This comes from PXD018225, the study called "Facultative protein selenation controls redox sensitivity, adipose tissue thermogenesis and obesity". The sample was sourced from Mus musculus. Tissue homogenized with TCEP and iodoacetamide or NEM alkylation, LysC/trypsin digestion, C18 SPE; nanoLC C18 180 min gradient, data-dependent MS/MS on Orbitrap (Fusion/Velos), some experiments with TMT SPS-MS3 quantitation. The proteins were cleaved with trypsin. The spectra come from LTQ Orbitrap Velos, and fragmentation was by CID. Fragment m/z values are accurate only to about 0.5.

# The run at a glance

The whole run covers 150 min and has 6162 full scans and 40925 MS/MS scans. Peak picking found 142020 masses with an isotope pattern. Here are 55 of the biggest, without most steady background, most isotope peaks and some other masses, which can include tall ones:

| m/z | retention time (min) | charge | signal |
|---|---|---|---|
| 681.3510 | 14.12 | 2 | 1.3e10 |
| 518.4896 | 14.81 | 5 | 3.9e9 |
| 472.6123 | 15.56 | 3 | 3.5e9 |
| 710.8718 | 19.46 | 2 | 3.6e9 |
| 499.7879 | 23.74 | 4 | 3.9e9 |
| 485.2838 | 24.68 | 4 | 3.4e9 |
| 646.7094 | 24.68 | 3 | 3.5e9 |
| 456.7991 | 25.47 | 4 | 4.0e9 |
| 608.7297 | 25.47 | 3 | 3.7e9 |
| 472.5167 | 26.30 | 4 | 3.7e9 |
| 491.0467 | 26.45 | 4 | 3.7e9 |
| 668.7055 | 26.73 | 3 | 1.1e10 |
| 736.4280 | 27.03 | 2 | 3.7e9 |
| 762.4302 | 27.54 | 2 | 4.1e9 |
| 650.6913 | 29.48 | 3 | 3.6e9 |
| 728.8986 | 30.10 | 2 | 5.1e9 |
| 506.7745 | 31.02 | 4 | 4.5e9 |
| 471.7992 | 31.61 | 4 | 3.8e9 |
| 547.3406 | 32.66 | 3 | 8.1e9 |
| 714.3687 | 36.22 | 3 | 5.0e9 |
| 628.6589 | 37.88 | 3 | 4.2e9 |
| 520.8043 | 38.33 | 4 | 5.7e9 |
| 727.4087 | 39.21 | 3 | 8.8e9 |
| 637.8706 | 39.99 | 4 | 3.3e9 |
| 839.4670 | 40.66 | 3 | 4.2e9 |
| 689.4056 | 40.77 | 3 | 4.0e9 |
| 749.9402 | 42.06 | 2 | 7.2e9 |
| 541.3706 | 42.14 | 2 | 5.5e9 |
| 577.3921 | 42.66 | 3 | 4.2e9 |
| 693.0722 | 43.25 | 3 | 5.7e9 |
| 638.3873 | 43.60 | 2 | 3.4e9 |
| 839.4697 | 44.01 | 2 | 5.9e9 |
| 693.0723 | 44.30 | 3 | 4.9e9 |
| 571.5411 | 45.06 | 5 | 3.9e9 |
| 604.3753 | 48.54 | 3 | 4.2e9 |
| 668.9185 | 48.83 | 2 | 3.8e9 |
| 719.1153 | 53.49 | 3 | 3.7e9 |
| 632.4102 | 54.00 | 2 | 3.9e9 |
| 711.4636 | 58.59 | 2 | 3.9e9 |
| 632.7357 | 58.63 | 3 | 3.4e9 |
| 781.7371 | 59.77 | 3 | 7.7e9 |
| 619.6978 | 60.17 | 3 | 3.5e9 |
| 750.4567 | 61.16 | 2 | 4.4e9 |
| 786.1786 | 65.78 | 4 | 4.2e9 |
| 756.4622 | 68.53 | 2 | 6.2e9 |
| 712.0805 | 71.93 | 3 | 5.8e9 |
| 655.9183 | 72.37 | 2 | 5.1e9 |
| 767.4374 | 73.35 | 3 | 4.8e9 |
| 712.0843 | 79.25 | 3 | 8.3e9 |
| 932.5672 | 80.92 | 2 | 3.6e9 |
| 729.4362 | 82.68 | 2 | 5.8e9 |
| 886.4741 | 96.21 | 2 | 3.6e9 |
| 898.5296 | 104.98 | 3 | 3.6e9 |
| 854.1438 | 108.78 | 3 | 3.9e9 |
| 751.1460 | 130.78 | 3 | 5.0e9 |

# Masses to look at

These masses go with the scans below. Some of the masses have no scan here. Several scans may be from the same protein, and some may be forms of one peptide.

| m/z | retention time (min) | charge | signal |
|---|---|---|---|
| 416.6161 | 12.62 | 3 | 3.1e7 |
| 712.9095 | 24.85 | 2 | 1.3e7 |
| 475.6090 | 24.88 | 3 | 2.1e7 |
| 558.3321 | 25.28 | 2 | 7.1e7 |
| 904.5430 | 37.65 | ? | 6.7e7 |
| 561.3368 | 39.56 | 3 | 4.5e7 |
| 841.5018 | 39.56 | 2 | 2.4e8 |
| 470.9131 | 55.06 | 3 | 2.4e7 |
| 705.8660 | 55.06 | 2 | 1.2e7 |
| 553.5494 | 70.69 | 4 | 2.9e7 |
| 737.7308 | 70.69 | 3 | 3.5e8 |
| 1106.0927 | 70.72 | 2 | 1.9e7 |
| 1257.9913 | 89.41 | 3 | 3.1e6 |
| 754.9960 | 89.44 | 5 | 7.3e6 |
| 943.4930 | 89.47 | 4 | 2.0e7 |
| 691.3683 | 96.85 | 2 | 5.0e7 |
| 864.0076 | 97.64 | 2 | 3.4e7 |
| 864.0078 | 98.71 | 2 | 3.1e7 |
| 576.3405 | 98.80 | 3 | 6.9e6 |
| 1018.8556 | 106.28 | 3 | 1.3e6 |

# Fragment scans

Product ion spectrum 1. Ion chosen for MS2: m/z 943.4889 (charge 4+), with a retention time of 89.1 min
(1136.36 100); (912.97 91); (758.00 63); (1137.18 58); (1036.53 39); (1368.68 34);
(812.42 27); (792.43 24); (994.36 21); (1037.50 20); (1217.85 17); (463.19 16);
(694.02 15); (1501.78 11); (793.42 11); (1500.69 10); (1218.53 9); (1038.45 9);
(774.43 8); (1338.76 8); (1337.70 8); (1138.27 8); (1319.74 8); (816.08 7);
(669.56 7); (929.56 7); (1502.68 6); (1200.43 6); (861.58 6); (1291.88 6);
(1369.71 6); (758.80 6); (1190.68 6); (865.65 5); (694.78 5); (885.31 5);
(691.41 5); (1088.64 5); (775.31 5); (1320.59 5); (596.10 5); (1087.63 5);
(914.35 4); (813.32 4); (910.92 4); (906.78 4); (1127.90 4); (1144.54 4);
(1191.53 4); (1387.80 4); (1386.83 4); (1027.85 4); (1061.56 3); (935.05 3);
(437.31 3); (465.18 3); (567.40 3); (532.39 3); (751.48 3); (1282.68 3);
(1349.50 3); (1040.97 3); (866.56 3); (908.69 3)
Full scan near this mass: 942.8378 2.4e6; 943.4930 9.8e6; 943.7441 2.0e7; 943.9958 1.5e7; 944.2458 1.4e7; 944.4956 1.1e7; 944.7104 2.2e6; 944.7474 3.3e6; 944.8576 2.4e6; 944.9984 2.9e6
Fragment ions:
532.39,y2
691.41,b4
694.02,y8(2+)
758.00,y15(3+)
774.43,b5-18
792.43,b5
793.42,b5 iso1
812.42,y16(3+)
816.08,y10(2+)
865.65,y11(2+)
1036.53,b7
1037.50,b7 iso1
1061.56,y5
1087.63,y14(2+)
1136.36,y15(2+)
1217.85,y16(2+)
1337.70,b10
1338.76,b10 iso1
1368.68,y19(2+)
1386.83,y8
1387.80,y8 iso1
1500.69,b11
1501.78,y9
1502.68,y9 iso1
Putative IDs:
* (+229.16)-INSFTPFPGFYPC(+125.05)SEVEDPVEK(+229.16)GDRK(+229.16) | confident
Protein: cGMP-inhibited 3',5'-cyclic phosphodiesterase 3B (Pde3b, Q61409)

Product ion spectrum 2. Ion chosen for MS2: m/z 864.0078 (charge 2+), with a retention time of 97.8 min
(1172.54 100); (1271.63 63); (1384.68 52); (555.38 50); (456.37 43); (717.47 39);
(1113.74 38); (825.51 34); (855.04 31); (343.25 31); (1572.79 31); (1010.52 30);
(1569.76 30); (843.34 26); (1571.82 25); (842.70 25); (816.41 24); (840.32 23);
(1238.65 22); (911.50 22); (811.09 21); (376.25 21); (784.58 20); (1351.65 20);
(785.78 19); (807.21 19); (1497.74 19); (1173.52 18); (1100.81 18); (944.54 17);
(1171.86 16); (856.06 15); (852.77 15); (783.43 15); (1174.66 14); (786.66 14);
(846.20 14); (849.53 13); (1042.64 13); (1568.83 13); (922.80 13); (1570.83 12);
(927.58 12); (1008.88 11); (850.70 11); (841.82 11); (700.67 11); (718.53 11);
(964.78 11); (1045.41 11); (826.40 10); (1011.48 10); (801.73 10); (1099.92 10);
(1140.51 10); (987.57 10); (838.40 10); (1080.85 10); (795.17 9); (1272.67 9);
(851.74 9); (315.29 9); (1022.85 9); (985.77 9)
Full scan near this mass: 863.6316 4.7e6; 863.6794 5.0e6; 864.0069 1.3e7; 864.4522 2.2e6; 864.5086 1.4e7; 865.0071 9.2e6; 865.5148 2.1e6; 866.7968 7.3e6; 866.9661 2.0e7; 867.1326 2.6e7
Fragment ions:
315.29,a1
343.25,b1
376.25,y1
456.37,b2
555.38,b3
717.47,y3
718.53,y3 iso1
783.43,b4
816.41,y4
855.04,p-18(2+)
911.50,b5
944.54,y5
1010.52,b6
1011.48,b6 iso1
1172.54,y6
1173.52,y6 iso1
1238.65,b7
1271.63,y7
1272.67,y7 iso1
1351.65,b8
1384.68,y8
Putative IDs:
* (+229.16)-LLVC(+125.05)QVC(+125.05)IK(+229.16) | confident
Protein: cGMP-inhibited 3',5'-cyclic phosphodiesterase 3B (Pde3b, Q61409)

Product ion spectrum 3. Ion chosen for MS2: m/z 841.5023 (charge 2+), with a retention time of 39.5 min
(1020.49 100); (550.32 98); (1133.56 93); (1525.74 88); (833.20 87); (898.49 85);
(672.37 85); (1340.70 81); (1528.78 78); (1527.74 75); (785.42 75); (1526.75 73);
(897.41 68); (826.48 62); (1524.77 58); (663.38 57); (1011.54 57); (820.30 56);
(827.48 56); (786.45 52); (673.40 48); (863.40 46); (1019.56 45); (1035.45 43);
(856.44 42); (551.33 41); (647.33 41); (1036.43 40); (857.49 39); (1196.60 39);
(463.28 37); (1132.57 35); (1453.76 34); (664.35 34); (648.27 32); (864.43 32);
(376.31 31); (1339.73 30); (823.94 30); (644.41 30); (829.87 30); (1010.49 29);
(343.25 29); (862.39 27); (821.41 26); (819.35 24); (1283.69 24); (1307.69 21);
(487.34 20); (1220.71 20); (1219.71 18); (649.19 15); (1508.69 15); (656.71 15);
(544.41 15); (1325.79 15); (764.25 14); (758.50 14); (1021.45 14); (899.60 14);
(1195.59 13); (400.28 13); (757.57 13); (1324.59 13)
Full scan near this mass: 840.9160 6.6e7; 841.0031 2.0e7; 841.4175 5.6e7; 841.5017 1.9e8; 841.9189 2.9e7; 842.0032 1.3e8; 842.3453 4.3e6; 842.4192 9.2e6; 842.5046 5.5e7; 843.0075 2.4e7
Fragment ions:
343.25,b1
376.31,y1
400.28,b2
463.28,y2
487.34,b3
544.41,b4
550.32,y3
551.33,y3 iso1
644.41,a5
663.38,y4
672.37,b5
673.40,b5 iso1
785.42,b6
826.48,y5
856.44,b7
897.41,y6
1010.49,y7
1019.56,b8
1132.57,b9
1195.59,y9
1219.71,b10
1339.73,y11
Putative IDs:
* (+229.16)-LGSGQIAYISSK(+229.16) | confident
Protein: cGMP-inhibited 3',5'-cyclic phosphodiesterase 3B (Pde3b, Q61409)

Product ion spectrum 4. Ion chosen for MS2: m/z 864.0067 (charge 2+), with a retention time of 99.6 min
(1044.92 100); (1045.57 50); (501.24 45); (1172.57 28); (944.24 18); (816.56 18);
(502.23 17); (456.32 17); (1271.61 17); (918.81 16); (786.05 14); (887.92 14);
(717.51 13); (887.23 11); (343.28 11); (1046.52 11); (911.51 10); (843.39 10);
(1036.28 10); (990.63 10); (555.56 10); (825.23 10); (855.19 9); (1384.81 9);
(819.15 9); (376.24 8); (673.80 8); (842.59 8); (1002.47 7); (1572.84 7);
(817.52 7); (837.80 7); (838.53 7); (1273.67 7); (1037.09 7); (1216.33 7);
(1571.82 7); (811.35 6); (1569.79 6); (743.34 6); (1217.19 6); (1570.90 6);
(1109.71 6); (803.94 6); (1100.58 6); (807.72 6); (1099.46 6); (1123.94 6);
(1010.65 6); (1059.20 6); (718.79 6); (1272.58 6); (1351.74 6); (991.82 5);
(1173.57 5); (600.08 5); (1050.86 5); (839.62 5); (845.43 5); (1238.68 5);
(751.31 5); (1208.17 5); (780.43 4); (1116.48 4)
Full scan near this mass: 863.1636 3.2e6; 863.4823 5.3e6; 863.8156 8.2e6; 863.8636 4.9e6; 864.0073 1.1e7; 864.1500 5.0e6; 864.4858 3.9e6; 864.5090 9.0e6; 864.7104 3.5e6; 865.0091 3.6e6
The same precursor as scan 2, but 2 min later. Recurring here: that scan's b7, b8, y1, y3, y4, y6, y7 and y8.
Fragment ions:
343.28,b1
376.24,y1
456.32,b2
555.56,b3
717.51,y3
816.56,y4
817.52,y4 iso1
855.19,p-18(2+)
911.51,b5
1010.65,b6
1172.57,y6
1173.57,y6 iso1
1238.68,b7
1271.61,y7
1272.58,y7 iso1
1351.74,b8
1384.81,y8
Putative IDs:
* (+229.16)-LLVC(+125.05)QVC(+125.05)IK(+229.16) | confident
Protein: cGMP-inhibited 3',5'-cyclic phosphodiesterase 3B (Pde3b, Q61409)

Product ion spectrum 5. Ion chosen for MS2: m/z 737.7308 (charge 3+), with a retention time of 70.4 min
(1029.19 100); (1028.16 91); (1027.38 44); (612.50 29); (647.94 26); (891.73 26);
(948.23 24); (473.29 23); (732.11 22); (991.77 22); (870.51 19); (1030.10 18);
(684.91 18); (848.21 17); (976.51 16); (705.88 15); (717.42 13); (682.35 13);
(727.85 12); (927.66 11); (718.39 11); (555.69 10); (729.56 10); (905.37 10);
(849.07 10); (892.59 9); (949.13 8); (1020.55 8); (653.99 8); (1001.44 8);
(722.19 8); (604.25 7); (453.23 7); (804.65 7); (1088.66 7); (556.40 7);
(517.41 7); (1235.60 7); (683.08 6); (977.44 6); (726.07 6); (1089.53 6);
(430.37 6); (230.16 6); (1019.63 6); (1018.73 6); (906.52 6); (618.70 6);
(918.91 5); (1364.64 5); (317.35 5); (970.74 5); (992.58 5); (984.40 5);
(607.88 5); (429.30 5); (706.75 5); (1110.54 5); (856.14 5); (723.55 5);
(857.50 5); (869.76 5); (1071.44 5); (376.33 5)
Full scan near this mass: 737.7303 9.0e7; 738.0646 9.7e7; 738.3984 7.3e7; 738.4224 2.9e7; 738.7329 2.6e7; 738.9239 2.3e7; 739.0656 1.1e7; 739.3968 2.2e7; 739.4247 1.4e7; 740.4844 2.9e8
Fragment ions:
376.33,y1
429.30,y4(2+)
473.29,y2
517.41,b3
604.25,b4
653.99,y9(2+)
682.35,y10(2+)
717.42,b5
804.65,y12(2+)
848.21,y13(2+)
857.50,y4
891.73,y14(2+)
905.37,b7
906.52,b7 iso1
948.23,y15(2+)
976.51,b8
977.44,b8 iso1
984.40,y6-17
1001.44,y6
1071.44,y7-17
1088.66,y7
1089.53,y7 iso1
1235.60,y8
Putative IDs:
* (+229.16)-SISSLMGAFSGSC(+125.05)RPK(+229.16) | confident
Protein: cGMP-inhibited 3',5'-cyclic phosphodiesterase 3B (Pde3b, Q61409)

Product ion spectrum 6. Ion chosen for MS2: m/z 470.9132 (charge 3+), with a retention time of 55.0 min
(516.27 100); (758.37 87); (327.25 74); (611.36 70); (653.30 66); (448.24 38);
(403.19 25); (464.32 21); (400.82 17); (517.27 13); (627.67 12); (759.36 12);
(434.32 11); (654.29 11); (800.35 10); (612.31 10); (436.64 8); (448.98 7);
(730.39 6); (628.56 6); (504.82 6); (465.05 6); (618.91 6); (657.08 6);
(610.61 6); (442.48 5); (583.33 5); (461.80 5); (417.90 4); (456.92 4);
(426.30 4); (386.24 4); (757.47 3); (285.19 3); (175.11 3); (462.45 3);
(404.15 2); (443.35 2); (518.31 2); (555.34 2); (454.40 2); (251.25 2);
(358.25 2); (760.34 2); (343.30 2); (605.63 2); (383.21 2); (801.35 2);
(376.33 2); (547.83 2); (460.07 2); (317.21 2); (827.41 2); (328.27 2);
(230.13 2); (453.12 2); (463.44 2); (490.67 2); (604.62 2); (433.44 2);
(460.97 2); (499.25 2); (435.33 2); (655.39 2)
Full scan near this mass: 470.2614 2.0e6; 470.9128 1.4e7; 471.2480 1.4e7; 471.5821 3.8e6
Fragment ions:
175.11,y1
327.25,y4(2+)
386.24,y2-17
400.82,y5(2+)
403.19,y2
404.15,y2 iso1
448.24,b5(2+)
464.32,b2
504.82,b6(2+)
516.27,y3
517.27,y3 iso1
583.33,a3
611.36,b3
612.31,b3 iso1
618.91,b7(2+)
653.30,y4
654.29,y4 iso1
758.37,b4
759.36,b4 iso1
800.35,y5
801.35,y5 iso1
Putative IDs:
* (+229.16)-SFFFHLC(+125.05)R | confident
Protein: cGMP-inhibited 3',5'-cyclic phosphodiesterase 3B (Pde3b, Q61409)

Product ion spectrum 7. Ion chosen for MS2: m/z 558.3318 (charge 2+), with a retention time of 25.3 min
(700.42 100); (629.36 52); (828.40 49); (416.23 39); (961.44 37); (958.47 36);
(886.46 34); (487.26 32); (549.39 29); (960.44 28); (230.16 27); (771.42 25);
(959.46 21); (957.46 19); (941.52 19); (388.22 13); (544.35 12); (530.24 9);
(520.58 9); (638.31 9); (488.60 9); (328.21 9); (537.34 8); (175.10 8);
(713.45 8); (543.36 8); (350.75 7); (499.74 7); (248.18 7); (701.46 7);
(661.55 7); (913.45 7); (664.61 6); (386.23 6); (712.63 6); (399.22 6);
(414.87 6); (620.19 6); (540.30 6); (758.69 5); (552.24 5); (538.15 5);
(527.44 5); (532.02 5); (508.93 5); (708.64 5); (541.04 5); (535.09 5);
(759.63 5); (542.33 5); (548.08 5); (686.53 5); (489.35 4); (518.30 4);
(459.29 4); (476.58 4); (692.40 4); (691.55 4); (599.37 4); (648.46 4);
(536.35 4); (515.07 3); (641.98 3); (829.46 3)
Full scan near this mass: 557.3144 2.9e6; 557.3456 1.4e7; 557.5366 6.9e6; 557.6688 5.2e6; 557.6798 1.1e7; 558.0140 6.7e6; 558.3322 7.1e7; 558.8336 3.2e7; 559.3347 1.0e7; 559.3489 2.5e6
Fragment ions:
175.10,y1
328.21,y3-17
388.22,a1
399.22,y4-17
416.23,y4 or b1
459.29,a2
487.26,y5 or b2
530.24,a3
549.39,p-18(2+)
629.36,y7
700.42,y8
701.46,y8 iso1
771.42,b6
828.40,b7
829.46,b7 iso1
941.52,b8
Putative IDs:
* (+229.16)-WAAAAAGLR | confident
Protein: cGMP-inhibited 3',5'-cyclic phosphodiesterase 3B (Pde3b, Q61409)

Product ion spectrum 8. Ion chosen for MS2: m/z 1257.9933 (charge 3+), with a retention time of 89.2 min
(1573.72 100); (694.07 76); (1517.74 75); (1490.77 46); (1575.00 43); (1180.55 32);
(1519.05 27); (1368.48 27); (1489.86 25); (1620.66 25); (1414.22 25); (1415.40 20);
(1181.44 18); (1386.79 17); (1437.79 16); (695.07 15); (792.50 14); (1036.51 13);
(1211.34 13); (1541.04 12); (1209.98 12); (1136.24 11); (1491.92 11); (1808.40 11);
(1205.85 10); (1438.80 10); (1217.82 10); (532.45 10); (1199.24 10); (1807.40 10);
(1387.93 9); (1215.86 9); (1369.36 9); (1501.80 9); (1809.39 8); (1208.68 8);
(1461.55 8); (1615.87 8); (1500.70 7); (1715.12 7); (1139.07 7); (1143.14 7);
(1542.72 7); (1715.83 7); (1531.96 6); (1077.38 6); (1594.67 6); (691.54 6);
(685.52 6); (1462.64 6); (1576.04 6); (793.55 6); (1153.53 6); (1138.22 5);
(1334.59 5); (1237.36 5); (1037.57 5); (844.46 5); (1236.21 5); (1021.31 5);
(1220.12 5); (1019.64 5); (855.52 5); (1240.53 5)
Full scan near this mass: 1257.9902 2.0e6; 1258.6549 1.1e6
Fragment ions:
532.45,y2
691.54,b4
694.07,y8(2+)
792.50,b5
793.55,b5 iso1
1019.64,b7-17
1036.51,b7
1037.57,b7 iso1
1136.24,y15(2+)
1208.68,y16-18(2+)
1217.82,y16(2+)
1368.48,y19(2+)
1386.79,y8
1387.93,y8 iso1
1500.70,b11
1501.80,y9
1531.96,y22-18(2+)
1541.04,y22(2+)
1620.66,b24(2+)
1715.12,y25(2+)
Putative IDs:
* (+229.16)-INSFTPFPGFYPC(+125.05)SEVEDPVEK(+229.16)GDRK(+229.16) as its M+1 isotope | probable
Protein: cGMP-inhibited 3',5'-cyclic phosphodiesterase 3B (Pde3b, Q61409)

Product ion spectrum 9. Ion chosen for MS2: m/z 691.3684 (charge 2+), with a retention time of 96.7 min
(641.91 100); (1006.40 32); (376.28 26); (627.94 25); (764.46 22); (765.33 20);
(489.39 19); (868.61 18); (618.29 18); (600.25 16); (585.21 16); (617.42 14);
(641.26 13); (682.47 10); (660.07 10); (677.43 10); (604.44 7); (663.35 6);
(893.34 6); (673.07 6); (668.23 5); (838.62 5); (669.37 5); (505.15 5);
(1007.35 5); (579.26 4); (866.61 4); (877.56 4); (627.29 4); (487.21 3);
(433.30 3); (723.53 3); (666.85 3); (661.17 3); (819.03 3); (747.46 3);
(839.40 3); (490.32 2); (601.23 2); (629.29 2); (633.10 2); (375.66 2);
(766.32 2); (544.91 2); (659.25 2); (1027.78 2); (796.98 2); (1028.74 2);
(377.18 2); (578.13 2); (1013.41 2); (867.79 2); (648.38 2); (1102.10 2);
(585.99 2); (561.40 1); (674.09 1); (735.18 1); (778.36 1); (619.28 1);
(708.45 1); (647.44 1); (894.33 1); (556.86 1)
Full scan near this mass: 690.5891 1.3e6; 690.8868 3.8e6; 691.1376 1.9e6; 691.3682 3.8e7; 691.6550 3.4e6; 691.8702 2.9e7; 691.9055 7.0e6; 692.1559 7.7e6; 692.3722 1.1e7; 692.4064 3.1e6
Fragment ions:
376.28,y1
377.18,y1 iso1
487.21,b4-18
489.39,y2
490.32,y2 iso1
505.15,b4
600.25,b5-18
601.23,b5-18 iso1
617.42,y3
618.29,b5
619.28,b5 iso1
682.47,p-18(2+)
747.46,y4-17
764.46,y4
765.33,b6
766.32,b6 iso1
877.56,y5
893.34,b7
894.33,b7 iso1
1006.40,b8
1007.35,b8 iso1
Putative IDs:
* (+42.01)-MDDTLFQLK(+229.16) | probable
Protein: Charged multivesicular body protein 1a (Chmp1a, Q921W0)

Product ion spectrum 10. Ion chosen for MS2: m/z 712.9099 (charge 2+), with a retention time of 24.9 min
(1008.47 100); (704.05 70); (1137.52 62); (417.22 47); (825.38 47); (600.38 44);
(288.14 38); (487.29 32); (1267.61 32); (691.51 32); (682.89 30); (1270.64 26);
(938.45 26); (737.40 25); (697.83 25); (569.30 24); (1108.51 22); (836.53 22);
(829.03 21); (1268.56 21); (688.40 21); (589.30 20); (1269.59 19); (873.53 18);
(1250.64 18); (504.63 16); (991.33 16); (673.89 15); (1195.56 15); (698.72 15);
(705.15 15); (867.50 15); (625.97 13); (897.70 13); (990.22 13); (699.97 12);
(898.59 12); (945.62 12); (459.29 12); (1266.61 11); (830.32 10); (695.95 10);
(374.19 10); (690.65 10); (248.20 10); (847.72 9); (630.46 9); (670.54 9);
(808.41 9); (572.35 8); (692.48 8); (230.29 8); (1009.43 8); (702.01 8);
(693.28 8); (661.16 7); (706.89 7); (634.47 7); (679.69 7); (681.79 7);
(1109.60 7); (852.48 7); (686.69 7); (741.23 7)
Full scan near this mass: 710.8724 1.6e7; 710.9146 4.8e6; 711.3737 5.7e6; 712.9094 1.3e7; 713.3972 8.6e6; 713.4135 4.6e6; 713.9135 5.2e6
Fragment ions:
288.14,y2
374.19,b2
417.22,y3
459.29,a3
487.29,b3
569.30,b9(2+)
572.35,a4
589.30,y5
600.38,b4
625.97,b10(2+)
688.40,y6
704.05,p-18(2+)
737.40,b5
825.38,y7
836.53,b6
938.45,y8
1008.47,b8
1009.43,b8 iso1
1108.51,y10
1137.52,b9
1250.64,b10
Putative IDs:
* (+229.16)-SGLIHVGDELR | confident
Protein: MAGUK p55 subfamily member 7 (Mpp7, Q8BVD5)

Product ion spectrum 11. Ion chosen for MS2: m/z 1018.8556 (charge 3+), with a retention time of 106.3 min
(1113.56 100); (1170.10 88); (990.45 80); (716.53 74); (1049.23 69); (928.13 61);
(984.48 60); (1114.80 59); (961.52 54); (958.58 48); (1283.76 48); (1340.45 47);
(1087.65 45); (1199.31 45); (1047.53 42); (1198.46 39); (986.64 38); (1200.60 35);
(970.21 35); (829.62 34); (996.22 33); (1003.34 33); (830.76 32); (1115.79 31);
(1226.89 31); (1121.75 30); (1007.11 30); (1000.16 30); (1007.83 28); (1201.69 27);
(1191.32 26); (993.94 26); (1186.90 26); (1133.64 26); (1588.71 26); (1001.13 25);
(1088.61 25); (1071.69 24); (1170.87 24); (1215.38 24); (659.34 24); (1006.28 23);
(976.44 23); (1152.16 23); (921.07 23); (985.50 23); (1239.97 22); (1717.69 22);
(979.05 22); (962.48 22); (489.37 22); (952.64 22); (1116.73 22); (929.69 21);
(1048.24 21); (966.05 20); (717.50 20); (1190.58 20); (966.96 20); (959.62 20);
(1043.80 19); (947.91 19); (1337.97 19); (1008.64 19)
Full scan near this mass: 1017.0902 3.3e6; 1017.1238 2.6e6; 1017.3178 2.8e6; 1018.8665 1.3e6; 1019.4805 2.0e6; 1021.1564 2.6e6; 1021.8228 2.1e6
Fragment ions:
489.37,y2
659.34,y4
716.53,y5
717.50,y5 iso1
829.62,y6
928.13,b14(2+)
958.58,y7
959.62,y7 iso1
961.52,b7
962.48,b7 iso1
984.48,b15(2+)
1047.53,y16(2+)
1049.23,b16(2+)
1087.65,y8
1088.61,y8 iso1
1113.56,b17(2+)
1133.64,y18(2+)
1170.10,b18(2+)
1198.46,b19(2+)
1199.31,y19(2+)
1200.60,y9
1201.69,y9 iso1
1226.89,b20(2+)
1283.76,b21(2+)
1340.45,b22(2+)
1588.71,b12
1717.69,b13
Putative IDs:
* (+229.16)-SIEVMGDGC(+125.05)LNDEHLEELGGILK(+229.16) | confident
Protein: Ran-binding protein 6 (Ranbp6, Q8BIV3)

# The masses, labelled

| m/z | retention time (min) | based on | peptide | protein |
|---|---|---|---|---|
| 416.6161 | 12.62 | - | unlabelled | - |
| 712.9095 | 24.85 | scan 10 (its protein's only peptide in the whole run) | (+229.16)-SGLIHVGDELR | Mpp7 (rests on one peptide) |
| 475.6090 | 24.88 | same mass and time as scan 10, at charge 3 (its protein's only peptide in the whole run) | (+229.16)-SGLIHVGDELR | Mpp7 (rests on one peptide) |
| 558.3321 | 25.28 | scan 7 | (+229.16)-WAAAAAGLR | Pde3b |
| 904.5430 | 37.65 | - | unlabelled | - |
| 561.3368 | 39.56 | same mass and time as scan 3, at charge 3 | (+229.16)-LGSGQIAYISSK(+229.16) | Pde3b |
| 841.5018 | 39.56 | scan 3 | (+229.16)-LGSGQIAYISSK(+229.16) | Pde3b |
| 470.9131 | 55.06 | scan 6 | (+229.16)-SFFFHLC(+125.05)R | Pde3b |
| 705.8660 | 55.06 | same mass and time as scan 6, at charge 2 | (+229.16)-SFFFHLC(+125.05)R | Pde3b |
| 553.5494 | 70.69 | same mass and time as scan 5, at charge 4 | (+229.16)-SISSLMGAFSGSC(+125.05)RPK(+229.16) | Pde3b |
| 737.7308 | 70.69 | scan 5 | (+229.16)-SISSLMGAFSGSC(+125.05)RPK(+229.16) | Pde3b |
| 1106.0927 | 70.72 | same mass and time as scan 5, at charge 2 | (+229.16)-SISSLMGAFSGSC(+125.05)RPK(+229.16) | Pde3b |
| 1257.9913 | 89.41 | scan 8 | (+229.16)-INSFTPFPGFYPC(+125.05)SEVEDPVEK(+229.16)GDRK(+229.16) as its M+1 isotope | Pde3b |
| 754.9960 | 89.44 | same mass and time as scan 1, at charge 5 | (+229.16)-INSFTPFPGFYPC(+125.05)SEVEDPVEK(+229.16)GDRK(+229.16) | Pde3b |
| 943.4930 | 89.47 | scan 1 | (+229.16)-INSFTPFPGFYPC(+125.05)SEVEDPVEK(+229.16)GDRK(+229.16) | Pde3b |
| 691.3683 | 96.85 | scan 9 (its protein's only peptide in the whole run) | (+42.01)-MDDTLFQLK(+229.16) | Chmp1a (rests on one peptide) |
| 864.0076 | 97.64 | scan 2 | (+229.16)-LLVC(+125.05)QVC(+125.05)IK(+229.16) | Pde3b |
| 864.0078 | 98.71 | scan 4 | (+229.16)-LLVC(+125.05)QVC(+125.05)IK(+229.16) | Pde3b |
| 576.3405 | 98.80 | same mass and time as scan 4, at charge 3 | (+229.16)-LLVC(+125.05)QVC(+125.05)IK(+229.16) | Pde3b |
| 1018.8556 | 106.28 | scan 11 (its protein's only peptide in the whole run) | (+229.16)-SIEVMGDGC(+125.05)LNDEHLEELGGILK(+229.16) | Ranbp6 (rests on one peptide) |

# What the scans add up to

- Scans 1, 2, 3, 4, 5, 6, 7 and 8: 6 peptides of cGMP-inhibited 3',5'-cyclic phosphodiesterase 3B (Pde3b, Q61409). These scans cover residues 49-56, 94-102, 360-401, 755-766 and 902-910 of its 1100 residues.